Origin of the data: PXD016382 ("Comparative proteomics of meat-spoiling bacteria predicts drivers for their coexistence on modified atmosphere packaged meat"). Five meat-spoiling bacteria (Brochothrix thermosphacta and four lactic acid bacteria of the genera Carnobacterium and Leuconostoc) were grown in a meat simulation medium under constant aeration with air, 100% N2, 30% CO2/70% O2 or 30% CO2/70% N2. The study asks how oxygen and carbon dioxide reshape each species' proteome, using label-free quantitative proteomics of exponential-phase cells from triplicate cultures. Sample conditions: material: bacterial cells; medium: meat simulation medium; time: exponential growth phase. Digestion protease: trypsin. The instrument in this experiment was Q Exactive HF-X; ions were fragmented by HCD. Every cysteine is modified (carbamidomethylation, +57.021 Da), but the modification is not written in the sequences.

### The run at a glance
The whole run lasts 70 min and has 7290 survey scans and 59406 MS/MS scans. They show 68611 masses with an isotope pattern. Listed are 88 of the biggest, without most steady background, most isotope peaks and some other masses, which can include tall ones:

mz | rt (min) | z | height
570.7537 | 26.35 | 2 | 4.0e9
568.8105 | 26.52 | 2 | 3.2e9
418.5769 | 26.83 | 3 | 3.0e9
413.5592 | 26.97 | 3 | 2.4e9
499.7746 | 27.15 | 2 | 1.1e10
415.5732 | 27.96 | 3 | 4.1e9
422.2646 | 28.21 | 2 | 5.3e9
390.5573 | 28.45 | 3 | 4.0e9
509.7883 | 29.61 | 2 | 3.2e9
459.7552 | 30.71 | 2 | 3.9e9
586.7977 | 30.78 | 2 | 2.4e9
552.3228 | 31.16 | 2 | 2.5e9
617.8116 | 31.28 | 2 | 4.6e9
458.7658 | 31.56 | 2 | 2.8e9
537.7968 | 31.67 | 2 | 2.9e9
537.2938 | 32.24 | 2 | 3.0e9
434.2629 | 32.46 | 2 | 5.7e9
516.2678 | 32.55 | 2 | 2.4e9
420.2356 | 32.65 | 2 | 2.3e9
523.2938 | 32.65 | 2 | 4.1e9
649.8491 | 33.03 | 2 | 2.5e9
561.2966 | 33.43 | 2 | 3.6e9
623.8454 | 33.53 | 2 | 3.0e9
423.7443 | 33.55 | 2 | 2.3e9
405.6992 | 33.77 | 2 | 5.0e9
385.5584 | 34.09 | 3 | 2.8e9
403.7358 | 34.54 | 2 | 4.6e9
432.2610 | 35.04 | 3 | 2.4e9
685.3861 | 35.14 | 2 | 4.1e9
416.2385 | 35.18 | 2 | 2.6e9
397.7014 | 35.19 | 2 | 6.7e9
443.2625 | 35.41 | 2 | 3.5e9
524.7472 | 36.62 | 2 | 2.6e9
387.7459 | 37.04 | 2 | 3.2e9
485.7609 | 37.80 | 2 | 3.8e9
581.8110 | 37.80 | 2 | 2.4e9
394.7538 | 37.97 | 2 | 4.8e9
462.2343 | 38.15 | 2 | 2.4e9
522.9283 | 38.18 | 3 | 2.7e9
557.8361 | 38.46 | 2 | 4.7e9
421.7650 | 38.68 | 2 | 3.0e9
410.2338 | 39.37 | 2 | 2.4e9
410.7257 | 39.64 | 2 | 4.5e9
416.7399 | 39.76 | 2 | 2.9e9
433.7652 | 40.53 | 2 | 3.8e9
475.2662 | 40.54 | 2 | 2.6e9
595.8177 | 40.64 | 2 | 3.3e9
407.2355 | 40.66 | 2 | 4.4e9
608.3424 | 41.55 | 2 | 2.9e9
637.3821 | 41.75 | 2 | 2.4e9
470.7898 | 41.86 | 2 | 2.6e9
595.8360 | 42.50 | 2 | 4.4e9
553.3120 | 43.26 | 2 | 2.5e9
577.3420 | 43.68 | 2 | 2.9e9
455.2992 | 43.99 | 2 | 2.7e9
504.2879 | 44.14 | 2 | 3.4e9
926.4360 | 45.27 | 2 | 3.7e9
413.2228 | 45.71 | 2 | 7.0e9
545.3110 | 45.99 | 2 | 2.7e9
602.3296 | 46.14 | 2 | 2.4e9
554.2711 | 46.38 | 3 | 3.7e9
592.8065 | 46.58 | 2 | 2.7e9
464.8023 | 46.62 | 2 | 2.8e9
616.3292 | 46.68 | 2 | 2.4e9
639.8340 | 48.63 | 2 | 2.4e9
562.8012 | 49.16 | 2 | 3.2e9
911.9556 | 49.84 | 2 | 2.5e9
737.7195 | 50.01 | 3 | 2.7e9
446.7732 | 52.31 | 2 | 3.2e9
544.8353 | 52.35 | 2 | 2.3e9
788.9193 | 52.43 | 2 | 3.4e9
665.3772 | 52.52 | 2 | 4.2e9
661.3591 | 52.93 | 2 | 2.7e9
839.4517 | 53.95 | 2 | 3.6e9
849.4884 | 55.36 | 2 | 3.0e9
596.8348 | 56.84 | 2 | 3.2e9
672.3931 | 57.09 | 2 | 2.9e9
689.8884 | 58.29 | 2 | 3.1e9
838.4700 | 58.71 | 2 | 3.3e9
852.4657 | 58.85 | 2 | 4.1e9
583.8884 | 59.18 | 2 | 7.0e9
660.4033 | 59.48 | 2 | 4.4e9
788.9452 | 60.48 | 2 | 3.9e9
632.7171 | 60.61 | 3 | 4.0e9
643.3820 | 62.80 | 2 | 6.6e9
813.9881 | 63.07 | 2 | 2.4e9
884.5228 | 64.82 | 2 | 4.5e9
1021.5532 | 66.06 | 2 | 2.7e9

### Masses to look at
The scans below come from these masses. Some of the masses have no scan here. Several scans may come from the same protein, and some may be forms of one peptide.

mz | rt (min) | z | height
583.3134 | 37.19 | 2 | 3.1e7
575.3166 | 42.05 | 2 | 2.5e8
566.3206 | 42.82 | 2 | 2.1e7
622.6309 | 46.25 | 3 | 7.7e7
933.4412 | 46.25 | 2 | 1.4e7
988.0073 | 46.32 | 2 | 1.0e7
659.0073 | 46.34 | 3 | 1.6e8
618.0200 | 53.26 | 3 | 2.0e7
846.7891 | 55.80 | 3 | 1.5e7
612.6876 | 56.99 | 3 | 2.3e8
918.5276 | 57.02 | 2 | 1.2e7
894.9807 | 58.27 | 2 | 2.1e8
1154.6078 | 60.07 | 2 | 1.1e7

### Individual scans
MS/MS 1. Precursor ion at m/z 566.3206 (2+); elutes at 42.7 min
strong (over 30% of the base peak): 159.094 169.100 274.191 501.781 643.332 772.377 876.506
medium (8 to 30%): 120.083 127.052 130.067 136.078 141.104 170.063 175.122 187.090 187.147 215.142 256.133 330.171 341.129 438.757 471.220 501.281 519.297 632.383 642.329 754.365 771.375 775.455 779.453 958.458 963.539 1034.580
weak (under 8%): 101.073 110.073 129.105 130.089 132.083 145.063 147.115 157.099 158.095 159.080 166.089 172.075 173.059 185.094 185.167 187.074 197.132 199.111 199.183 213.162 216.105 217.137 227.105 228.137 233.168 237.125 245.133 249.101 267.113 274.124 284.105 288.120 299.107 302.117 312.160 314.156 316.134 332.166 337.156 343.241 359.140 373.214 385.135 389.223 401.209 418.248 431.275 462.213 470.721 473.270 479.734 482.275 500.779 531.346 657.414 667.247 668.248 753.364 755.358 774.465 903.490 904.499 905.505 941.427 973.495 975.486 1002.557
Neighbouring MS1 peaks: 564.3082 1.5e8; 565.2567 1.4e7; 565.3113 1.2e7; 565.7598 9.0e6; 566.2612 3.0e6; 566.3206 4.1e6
Likeliest peptide: PASPFITSGVR
Confidence: 0.99
Other possibilities: -
Source protein: Serine hydroxymethyltransferase (glyA, A0A1D2KDI9)
Labelled peaks:
120.083  immonium F
141.104  a2
158.095  y1-17
169.100  b2
175.122  y1
228.137  a3
256.133  b3
274.191  y2
314.156  SPF-18 internal
332.166  SPF internal
418.248  y4
438.757  y8^2+
473.270  y9-18^2+
482.275  y9^2+
501.281  y5-18
519.297  y5
632.383  y6
779.453  y7
876.506  y8
963.539  y9
1034.580  y10

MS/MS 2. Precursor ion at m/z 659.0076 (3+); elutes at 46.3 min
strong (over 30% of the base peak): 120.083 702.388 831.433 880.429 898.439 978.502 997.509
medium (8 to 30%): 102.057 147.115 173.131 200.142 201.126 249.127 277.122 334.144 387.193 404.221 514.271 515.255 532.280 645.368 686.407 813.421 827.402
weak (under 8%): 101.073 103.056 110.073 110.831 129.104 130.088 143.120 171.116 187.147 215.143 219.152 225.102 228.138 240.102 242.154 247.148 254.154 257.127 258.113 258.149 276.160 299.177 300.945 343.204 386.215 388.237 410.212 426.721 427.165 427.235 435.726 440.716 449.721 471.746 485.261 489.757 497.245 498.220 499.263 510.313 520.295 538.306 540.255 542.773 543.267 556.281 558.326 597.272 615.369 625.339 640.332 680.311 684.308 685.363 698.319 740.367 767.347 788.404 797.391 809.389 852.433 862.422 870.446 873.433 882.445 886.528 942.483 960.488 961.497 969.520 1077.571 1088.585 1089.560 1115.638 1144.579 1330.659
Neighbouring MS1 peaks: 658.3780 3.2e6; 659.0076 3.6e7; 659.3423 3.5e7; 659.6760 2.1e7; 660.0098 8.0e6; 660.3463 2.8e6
Likeliest peptide: SILSHSDSAVFEGIQQEK
Confidence: 0.99
Other possibilities: -
Source protein: Serine hydroxymethyltransferase (glyA, A0A1D2KDI9)
Labelled peaks:
101.073  immonium Q
102.057  immonium E
110.073  immonium H
120.083  immonium F
129.104  y1-18
130.088  y1-17
143.120  AV-28 internal
147.115  y1
171.116  AV internal
173.131  a2
201.126  b2
219.152  VF-28 internal
225.102  SH internal
240.102  QE-18 internal
242.154  IQ internal
247.148  VF internal
249.127  FE-28 internal
257.127  QQ internal
258.113  QE internal
258.149  y2-18
276.160  y2
277.122  FE internal
299.177  GIQ internal
334.144  FEG internal
387.193  y3-17
404.221  y3
427.165  SHSD internal
427.235  GIQQ internal
440.716  b9-18^2+
449.721  b9^2+
489.757  y8^2+
499.263  b10^2+
510.313  a5
514.271  y4-18
515.255  y4-17
520.295  b5-18
532.280  y4
538.306  b5
625.339  b6
645.368  y5
685.363  y6-17
702.388  y6
740.367  b7
809.389  b8-18
813.421  y7-18
827.402  b8
831.433  y7
870.446  a9
880.429  b9-18
898.439  b9
960.488  y8-18
969.520  a10
978.502  y8
997.509  b10
1077.571  y9
1144.579  b11

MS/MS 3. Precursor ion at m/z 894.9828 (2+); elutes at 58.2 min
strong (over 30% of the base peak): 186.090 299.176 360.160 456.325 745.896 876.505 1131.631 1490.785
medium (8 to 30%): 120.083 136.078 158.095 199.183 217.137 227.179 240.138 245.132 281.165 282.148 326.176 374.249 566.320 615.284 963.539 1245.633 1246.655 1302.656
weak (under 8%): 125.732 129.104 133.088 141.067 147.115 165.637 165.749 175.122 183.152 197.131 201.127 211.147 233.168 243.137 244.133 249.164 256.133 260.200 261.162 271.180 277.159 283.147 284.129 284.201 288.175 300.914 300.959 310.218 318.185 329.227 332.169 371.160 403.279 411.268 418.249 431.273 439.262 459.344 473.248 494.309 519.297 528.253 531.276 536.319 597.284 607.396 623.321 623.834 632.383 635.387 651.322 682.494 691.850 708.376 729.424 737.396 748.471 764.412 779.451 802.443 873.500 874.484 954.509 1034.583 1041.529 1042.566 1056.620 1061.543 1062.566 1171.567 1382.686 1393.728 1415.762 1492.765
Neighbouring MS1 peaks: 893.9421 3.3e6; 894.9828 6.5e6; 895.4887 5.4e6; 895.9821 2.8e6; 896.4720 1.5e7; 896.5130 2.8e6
Against scan 1, this peptide measures about 657.32 Da heavier. Shared peaks include scan 1's y1, y4, y5, y6, y7, y8, y9 and y10.
Likeliest peptide: NAIPFDPASPFITSGVR
Confidence: 0.99
Other possibilities: -
Source protein: Serine hydroxymethyltransferase (glyA, A0A1D2KDI9)
Labelled peaks:
120.083  immonium F
158.095  a2
175.122  y1
183.152  IP-28 internal
186.090  b2
211.147  IP internal
217.137  PF-28 internal
233.168  FI-28 internal
244.133  SGV internal
245.132  PF internal
256.133  PAS internal
261.162  FI internal
271.180  a3
281.165  b3-18
282.148  b3-17
284.129  DPA internal
299.176  b3
360.160  PFD internal
371.160  DPAS internal
418.249  y4
473.248  IPFD internal
519.297  y5
528.253  PFDPA internal
566.320  y11^2+
615.284  PFDPAS internal
623.834  y12^2+
632.383  y6
745.896  y14^2+
779.451  y7
802.443  y15^2+
876.505  y8
963.539  y9
1034.583  y10
1131.631  y11
1246.655  y12
1393.728  y13
1490.785  y14

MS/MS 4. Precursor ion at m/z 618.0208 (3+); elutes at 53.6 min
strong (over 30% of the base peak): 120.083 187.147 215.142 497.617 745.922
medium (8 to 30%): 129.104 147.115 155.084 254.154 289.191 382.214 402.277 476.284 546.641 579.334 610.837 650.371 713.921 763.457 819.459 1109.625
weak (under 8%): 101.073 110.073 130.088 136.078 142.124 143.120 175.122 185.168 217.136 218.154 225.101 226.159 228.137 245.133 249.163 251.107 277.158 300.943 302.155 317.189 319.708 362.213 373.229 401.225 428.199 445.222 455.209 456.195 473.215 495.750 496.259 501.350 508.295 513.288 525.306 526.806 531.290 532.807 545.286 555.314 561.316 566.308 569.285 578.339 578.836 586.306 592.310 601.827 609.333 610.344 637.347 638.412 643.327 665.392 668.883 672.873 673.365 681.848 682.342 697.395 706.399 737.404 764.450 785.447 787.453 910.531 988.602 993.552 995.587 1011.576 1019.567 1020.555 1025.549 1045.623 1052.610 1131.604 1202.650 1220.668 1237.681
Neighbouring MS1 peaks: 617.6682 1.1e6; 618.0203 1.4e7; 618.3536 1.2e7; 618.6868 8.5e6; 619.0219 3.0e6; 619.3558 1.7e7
Likeliest peptide: TLFPGVQGGPLM(ox)HVIAAK
Confidence: 0.99
Other possibilities: -
Source protein: Serine hydroxymethyltransferase (glyA, A0A1D2KDI9)
Labelled peaks:
101.073  immonium Q
110.073  immonium H
120.083  immonium F
129.104  y1-18
130.088  y1-17
147.115  y1
155.084  PG internal
187.147  a2
215.142  b2
217.136  FP-28 internal
218.154  y2
228.137  VQ internal
245.133  FP internal
254.154  PGV internal
289.191  y3
302.155  FPG internal
319.708  y6^2+
362.213  b3
382.214  PGVQ internal
401.225  FPGV internal
402.277  y4
496.259  PGVQGG internal
497.617  y15^3+
501.350  y5
526.806  y10^2+
546.641  y16^3+
555.314  y11^2+
610.837  y12-17^2+
638.412  y6
665.392  y14-64^2+
668.883  y13^2+
697.395  y14^2+
713.921  y15-64^2+
737.404  y15-17^2+
745.922  y15^2+
785.447  y7
787.453  y16-64^2+
819.459  y16^2+
988.602  y10-64
995.587  y9
1052.610  y10
1109.625  y11
1220.668  y12-17
1237.681  y12

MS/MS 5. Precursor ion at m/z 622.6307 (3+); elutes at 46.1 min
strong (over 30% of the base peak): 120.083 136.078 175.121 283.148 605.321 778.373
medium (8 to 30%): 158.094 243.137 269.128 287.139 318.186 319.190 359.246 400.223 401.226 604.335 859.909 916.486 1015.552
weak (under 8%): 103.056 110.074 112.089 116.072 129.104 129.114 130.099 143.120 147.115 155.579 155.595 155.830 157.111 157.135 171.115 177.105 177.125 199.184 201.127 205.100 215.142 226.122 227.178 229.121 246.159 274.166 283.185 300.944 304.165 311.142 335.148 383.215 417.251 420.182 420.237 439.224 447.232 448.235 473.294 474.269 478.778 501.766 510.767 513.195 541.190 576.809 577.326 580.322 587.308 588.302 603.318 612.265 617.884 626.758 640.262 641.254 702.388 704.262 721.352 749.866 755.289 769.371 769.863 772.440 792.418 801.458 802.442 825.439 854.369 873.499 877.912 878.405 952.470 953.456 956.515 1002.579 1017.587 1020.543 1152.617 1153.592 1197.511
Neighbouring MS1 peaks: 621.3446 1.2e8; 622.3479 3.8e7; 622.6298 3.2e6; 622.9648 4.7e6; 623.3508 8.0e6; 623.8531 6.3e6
Likeliest peptide: FYGGCEHVDVVEDIAR
Confidence: 0.99
Other possibilities: -
Source protein: Serine hydroxymethyltransferase (glyA, A0A1D2KDI9)
Labelled peaks:
110.074  immonium H
112.089  immonium R-17
120.083  immonium F
129.114  immonium R
136.078  immonium Y
157.111  y1-18
158.094  y1-17
175.121  y1
201.127  VE-28 internal
229.121  VE internal
246.159  y2
283.148  a2
311.142  b2
359.246  y3
401.226  y7^2+
474.269  y4
576.809  y10^2+
603.318  y5
702.388  y6
721.352  y12^2+
749.866  y13^2+
769.371  y14-18^2+
769.863  y14-17^2+
778.373  y14^2+
801.458  y7
859.909  y15^2+
916.486  y8
1015.552  y9
1152.617  y10

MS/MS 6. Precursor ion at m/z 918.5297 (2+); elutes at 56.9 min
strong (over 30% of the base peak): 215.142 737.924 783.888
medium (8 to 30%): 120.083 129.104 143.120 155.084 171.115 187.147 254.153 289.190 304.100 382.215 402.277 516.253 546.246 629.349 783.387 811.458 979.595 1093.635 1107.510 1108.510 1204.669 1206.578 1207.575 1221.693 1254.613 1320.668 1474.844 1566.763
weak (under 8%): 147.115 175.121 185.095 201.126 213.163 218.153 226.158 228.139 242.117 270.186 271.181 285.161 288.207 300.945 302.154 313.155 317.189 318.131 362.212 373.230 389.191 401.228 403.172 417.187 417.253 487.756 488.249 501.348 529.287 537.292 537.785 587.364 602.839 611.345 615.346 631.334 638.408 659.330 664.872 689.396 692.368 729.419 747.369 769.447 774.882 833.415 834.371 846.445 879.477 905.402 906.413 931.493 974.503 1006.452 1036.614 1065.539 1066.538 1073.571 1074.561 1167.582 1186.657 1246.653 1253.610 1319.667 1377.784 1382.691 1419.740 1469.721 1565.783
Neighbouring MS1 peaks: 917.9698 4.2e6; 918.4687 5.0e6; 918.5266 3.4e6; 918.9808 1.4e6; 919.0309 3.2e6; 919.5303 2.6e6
Relative to scan 4, this peptide measures about 16.00 Da lighter. The peaks in common include that scan's b2, b3, y1, y2, y3, y4, y5 and y6. Shifted by that mass: that scan's y7 to 769.447, y9 to 979.595, y10 to 1036.614, y11 to 1093.635, y12 to 1221.693.
Likeliest peptide: TLFPGVQGGPLMHVIAAK
Confidence: 0.99
Other possibilities: -
Source protein: Serine hydroxymethyltransferase (glyA, A0A1D2KDI9)
Labelled peaks:
120.083  immonium F
129.104  y1-18
147.115  y1
155.084  PG internal
187.147  a2
201.126  y2-17
213.163  VI internal
215.142  b2
218.153  y2
228.139  VQ internal
254.153  PGV internal
271.181  y3-18
285.161  GVQ internal
289.190  y3
302.154  FPG internal
362.212  b3
382.215  PGVQ internal
402.277  y4
501.348  y5
602.839  y12-17^2+
611.345  y12^2+
638.408  y6
689.396  y14^2+
737.924  y15^2+
769.447  y7
811.458  y16^2+
979.595  y9
1036.614  y10
1093.635  y11
1204.669  y12-17
1221.693  y12
1377.784  y14
1474.844  y15
Probably co-isolated: GMDIVIVTTANTDEEAR, charge 2, m/z 917.97; its peaks: y1 175.121, b3 304.100, b4 417.187, b5 516.253, y7 834.371, y9 1006.452, y10 1107.510, y11 1206.578, y12 1319.667

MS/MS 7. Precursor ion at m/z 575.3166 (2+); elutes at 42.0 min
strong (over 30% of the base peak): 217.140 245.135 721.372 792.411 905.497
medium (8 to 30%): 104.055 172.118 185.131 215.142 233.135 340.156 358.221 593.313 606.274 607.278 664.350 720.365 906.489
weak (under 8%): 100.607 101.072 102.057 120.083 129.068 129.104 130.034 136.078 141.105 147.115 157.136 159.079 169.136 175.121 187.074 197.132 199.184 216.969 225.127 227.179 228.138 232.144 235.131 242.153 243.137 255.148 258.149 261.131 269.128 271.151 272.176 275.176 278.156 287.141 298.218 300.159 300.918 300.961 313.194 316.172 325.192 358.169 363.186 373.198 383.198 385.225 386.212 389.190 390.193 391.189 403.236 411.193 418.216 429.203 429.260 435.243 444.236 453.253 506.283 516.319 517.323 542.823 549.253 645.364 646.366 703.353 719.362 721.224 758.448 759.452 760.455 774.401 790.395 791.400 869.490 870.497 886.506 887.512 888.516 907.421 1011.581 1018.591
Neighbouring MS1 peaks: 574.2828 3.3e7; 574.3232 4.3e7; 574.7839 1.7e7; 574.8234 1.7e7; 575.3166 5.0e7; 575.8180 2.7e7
Likeliest peptide: MIIAGASAYPR
Confidence: 0.99
Other possibilities: -
Source protein: Serine hydroxymethyltransferase (glyA, A0A1D2KDI9)
Labelled peaks:
101.072  AG-28 internal
104.055  immonium M
129.068  AG internal
136.078  immonium Y
157.136  IA-28 internal
159.079  AS internal
175.121  y1
185.131  IA internal
199.184  II-28 internal
217.140  a2
227.179  II internal
242.153  IAG internal
245.135  b2
255.148  y2-17
272.176  y2
287.141  AGAS internal
298.218  IIA internal
313.194  IAGA internal
358.221  b3
418.216  y3-17
429.260  b4
435.243  y3
453.253  y9^2+
506.283  y4
593.313  y5
664.350  y6
721.372  y7
774.401  y8-18
792.411  y8
905.497  y9
1018.591  y10
Probably co-isolated: M(ox)IQLELQQK, charge 2, m/z 573.82; its peaks: y1 147.115, b2 261.131, y2 275.176, b3 389.190, y3 403.236, y4 516.319, y5 645.364, y6 758.448, y7 886.506

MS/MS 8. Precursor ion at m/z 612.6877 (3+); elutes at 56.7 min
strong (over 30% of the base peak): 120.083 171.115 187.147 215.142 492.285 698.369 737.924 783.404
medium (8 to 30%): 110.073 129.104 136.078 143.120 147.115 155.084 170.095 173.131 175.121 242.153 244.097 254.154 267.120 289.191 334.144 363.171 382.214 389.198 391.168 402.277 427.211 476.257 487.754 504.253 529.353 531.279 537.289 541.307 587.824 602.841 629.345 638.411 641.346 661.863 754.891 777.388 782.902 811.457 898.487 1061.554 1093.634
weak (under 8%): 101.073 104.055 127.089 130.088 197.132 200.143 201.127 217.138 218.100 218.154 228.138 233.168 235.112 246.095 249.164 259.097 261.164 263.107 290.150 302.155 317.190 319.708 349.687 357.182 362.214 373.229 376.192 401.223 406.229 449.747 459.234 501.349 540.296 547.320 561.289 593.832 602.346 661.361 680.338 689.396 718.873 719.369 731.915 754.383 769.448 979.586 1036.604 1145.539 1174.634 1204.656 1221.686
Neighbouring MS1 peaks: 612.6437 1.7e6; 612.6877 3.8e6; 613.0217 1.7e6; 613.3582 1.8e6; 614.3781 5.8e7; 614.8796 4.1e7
Same neutral mass as scan 6, in a different charge state and at about the same time. Shared peaks include that scan's y7, y9, y10, y11, y12, y14^2+, y15^2+ and y16^2+.
Likeliest peptide: TLFPGVQGGPLMHVIAAK
Confidence: 0.99
Other possibilities: -
Source protein: Serine hydroxymethyltransferase (glyA, A0A1D2KDI9)
Labelled peaks:
101.073  immonium Q
104.055  immonium M
110.073  immonium H
120.083  immonium F
129.104  y1-18
130.088  y1-17
147.115  y1
187.147  a2
197.132  b2-18
200.143  y2-18
201.127  y2-17
215.142  b2
218.154  y2
254.154  PGV internal
289.191  y3
302.155  FPG internal
319.708  y6^2+
362.214  b3
382.214  PGVQ internal
401.223  FPGV internal
402.277  y4
492.285  y15^3+
501.349  y5
541.307  y16^3+
547.320  y11^2+
602.841  y12-17^2+
638.411  y6
689.396  y14^2+
737.924  y15^2+
769.448  y7
811.457  y16^2+
979.586  y9
1036.604  y10
1093.634  y11
1204.656  y12-17
1221.686  y12

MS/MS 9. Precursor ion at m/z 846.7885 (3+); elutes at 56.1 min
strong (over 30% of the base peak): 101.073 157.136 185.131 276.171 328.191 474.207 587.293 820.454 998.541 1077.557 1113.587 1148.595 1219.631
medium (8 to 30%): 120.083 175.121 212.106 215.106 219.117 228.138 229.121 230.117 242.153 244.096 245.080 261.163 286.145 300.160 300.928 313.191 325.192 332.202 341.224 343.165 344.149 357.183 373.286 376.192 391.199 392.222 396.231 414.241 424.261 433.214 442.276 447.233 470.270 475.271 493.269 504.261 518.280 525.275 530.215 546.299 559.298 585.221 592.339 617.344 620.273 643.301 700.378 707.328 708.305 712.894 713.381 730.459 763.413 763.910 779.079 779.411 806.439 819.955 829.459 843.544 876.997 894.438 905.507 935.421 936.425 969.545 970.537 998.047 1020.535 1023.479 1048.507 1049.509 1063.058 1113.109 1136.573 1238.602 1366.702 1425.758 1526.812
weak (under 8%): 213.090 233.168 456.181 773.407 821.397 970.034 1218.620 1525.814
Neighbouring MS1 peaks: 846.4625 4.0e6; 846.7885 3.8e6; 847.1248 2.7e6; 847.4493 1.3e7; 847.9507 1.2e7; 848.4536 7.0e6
Likeliest peptide: ALQTEGGEILTGGTDN(deam)HLLLLDTR
Confidence: 0.80
Other possibilities: -
Source protein: Serine hydroxymethyltransferase (glyA, A0A1D2KDI9), if the peptide is right
Labelled peaks:
101.073  immonium Q
157.136  a2
175.121  y1
185.131  b2
244.096  EGG internal
276.171  y2
300.160  GEI internal
313.191  b3
357.183  GGEI internal
391.199  y3
396.231  b4-18
414.241  b4
525.275  b5-18
713.381  y13^2+
730.459  y6
763.910  y14^2+
820.454  y15^2+
843.544  y7
876.997  y16^2+
970.034  y18^2+
970.537  y18^2+ isotope
998.541  y19^2+
1063.058  y20^2+
1113.587  b11
1425.758  y13
1526.812  y14

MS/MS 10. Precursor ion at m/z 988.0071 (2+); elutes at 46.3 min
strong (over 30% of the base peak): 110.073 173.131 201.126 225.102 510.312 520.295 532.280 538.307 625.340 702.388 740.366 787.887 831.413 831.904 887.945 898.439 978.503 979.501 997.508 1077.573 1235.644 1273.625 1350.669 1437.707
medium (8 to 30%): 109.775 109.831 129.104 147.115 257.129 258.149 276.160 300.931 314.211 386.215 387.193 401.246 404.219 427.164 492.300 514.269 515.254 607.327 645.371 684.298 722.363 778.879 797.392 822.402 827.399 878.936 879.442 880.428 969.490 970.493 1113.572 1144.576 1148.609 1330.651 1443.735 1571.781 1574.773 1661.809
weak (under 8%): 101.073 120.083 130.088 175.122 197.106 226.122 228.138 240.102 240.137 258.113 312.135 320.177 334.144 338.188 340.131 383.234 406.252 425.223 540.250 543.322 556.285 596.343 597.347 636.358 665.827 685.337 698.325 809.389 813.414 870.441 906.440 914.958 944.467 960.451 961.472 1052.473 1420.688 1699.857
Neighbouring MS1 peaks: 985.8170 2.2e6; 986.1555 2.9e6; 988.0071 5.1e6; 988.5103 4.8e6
The same neutral mass as scan 2, in a different charge state and at about the same time. Recurring here: scan 2's y1, y2, y3, y4, y5, y6, y8 and y9.
Likeliest peptide: SILSHSDSAVFEGIQQEK
Confidence: 0.99
Other possibilities: -
Source protein: Serine hydroxymethyltransferase (glyA, A0A1D2KDI9)
Labelled peaks:
101.073  immonium Q
110.073  immonium H
120.083  immonium F
129.104  y1-18
130.088  y1-17
147.115  y1
173.131  a2
197.106  SH-28 internal
201.126  b2
225.102  SH internal
240.102  QE-18 internal
257.129  QQ internal
258.113  QE internal
258.149  y2-18
276.160  y2
312.135  SHS internal
314.211  b3
320.177  LSH-18 internal
334.144  FEG internal
338.188  LSH internal
340.131  HSD internal
383.234  b4-18
386.215  y3-18
387.193  y3-17
401.246  b4
404.219  y3
425.223  LSHS internal
427.164  SHSD internal
510.312  a5
514.269  y4-18
515.254  y4-17
520.295  b5-18
532.280  y4
538.307  b5
597.347  a6
607.327  b6-18
625.340  b6
645.371  y5
665.827  b13^2+
702.388  y6
722.363  b14^2+
740.366  b7
778.879  y14-18^2+
787.887  y14^2+
809.389  b8-18
813.414  y7-18
822.402  y15-18^2+
827.399  b8
831.413  y15^2+
870.441  a9
878.936  y16-18^2+
879.442  y16-17^2+
880.428  b9-18
887.945  y16^2+
898.439  b9
906.440  b17-17^2+
914.958  b17^2+
961.472  y8-17
978.503  y8
979.501  b10-18
997.508  b10
1077.573  y9
1144.576  b11
1148.609  y10
1235.644  y11
1273.625  b12
1330.651  b13
1350.669  y12
1420.688  y13-17
1437.707  y13
1443.735  b14
1571.781  b15
1574.773  y14
1661.809  y15
1699.857  b16

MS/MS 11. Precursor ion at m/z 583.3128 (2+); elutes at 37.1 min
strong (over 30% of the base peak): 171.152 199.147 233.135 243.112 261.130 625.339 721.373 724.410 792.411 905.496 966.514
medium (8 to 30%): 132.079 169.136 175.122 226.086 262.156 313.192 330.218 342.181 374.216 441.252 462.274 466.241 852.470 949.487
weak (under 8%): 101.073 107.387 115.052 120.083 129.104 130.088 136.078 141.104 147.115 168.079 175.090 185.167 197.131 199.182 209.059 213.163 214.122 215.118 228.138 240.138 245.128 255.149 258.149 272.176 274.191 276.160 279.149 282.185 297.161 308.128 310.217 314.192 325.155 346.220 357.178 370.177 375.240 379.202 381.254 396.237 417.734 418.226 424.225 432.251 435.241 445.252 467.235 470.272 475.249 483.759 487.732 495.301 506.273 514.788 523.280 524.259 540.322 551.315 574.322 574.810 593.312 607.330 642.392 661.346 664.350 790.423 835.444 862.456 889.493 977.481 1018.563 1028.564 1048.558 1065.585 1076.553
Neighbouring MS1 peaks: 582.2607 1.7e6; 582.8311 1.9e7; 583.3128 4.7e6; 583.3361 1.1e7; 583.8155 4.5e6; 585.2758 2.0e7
Against scan 7, this peptide measures about 15.99 Da heavier. Shared peaks include that scan's y1, y2, y3, y5, y6, y7, y8 and y9. Moved by the same mass: scan 7's b2 to 261.130, b3 to 374.216, b4 to 445.252.
Likeliest peptide: M(ox)IIAGASAYPR
Confidence: 0.99
Other possibilities: -
Source protein: Serine hydroxymethyltransferase (glyA, A0A1D2KDI9)
Labelled peaks:
136.078  immonium Y
175.122  y1
197.131  b2-64
233.135  a2
255.149  y2-17
261.130  b2
272.176  y2
297.161  y5^2+
310.217  b3-64
346.220  a3
374.216  b3
381.254  b4-64
435.241  y3
445.252  b4
551.315  precursor-64^2+
593.312  y5
664.350  y6
721.373  y7
792.411  y8
905.496  y9
Probably co-isolated: VVNQVYSISR, charge 2, m/z 582.83; its peaks: b2 199.147, y2 262.156, b3 313.192, y3 375.240, b4 441.252, y4 462.274, b5 540.322, y5 625.339, y6 724.410, b7 790.423, y7 852.470, y8 966.514, y9 1065.585

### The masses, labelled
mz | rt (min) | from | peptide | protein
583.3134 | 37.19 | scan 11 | M(ox)IIAGASAYPR | glyA
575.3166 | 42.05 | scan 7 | MIIAGASAYPR | glyA
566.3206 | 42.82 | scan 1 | PASPFITSGVR | glyA
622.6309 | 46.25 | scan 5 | FYGGCEHVDVVEDIAR | glyA
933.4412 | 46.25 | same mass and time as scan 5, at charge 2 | FYGGCEHVDVVEDIAR | glyA
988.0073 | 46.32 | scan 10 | SILSHSDSAVFEGIQQEK | glyA
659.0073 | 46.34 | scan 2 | SILSHSDSAVFEGIQQEK | glyA
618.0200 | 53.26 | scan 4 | TLFPGVQGGPLM(ox)HVIAAK | glyA
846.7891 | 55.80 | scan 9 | ALQTEGGEILTGGTDN(deam)HLLLLDTR (uncertain) | glyA, if the peptide is right
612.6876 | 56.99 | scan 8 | TLFPGVQGGPLMHVIAAK | glyA
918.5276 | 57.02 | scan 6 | TLFPGVQGGPLMHVIAAK | glyA
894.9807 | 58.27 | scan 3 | NAIPFDPASPFITSGVR | glyA
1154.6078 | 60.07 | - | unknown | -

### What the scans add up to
- Scans 1, 2, 3, 4, 5, 6, 7, 8, 10 and 11: 6 peptides of Serine hydroxymethyltransferase (glyA, A0A1D2KDI9). These scans cover residues 2-19, 60-75, 166-176, 249-266 and 341-357 of its 411 residues. Scan 9 may belong here too.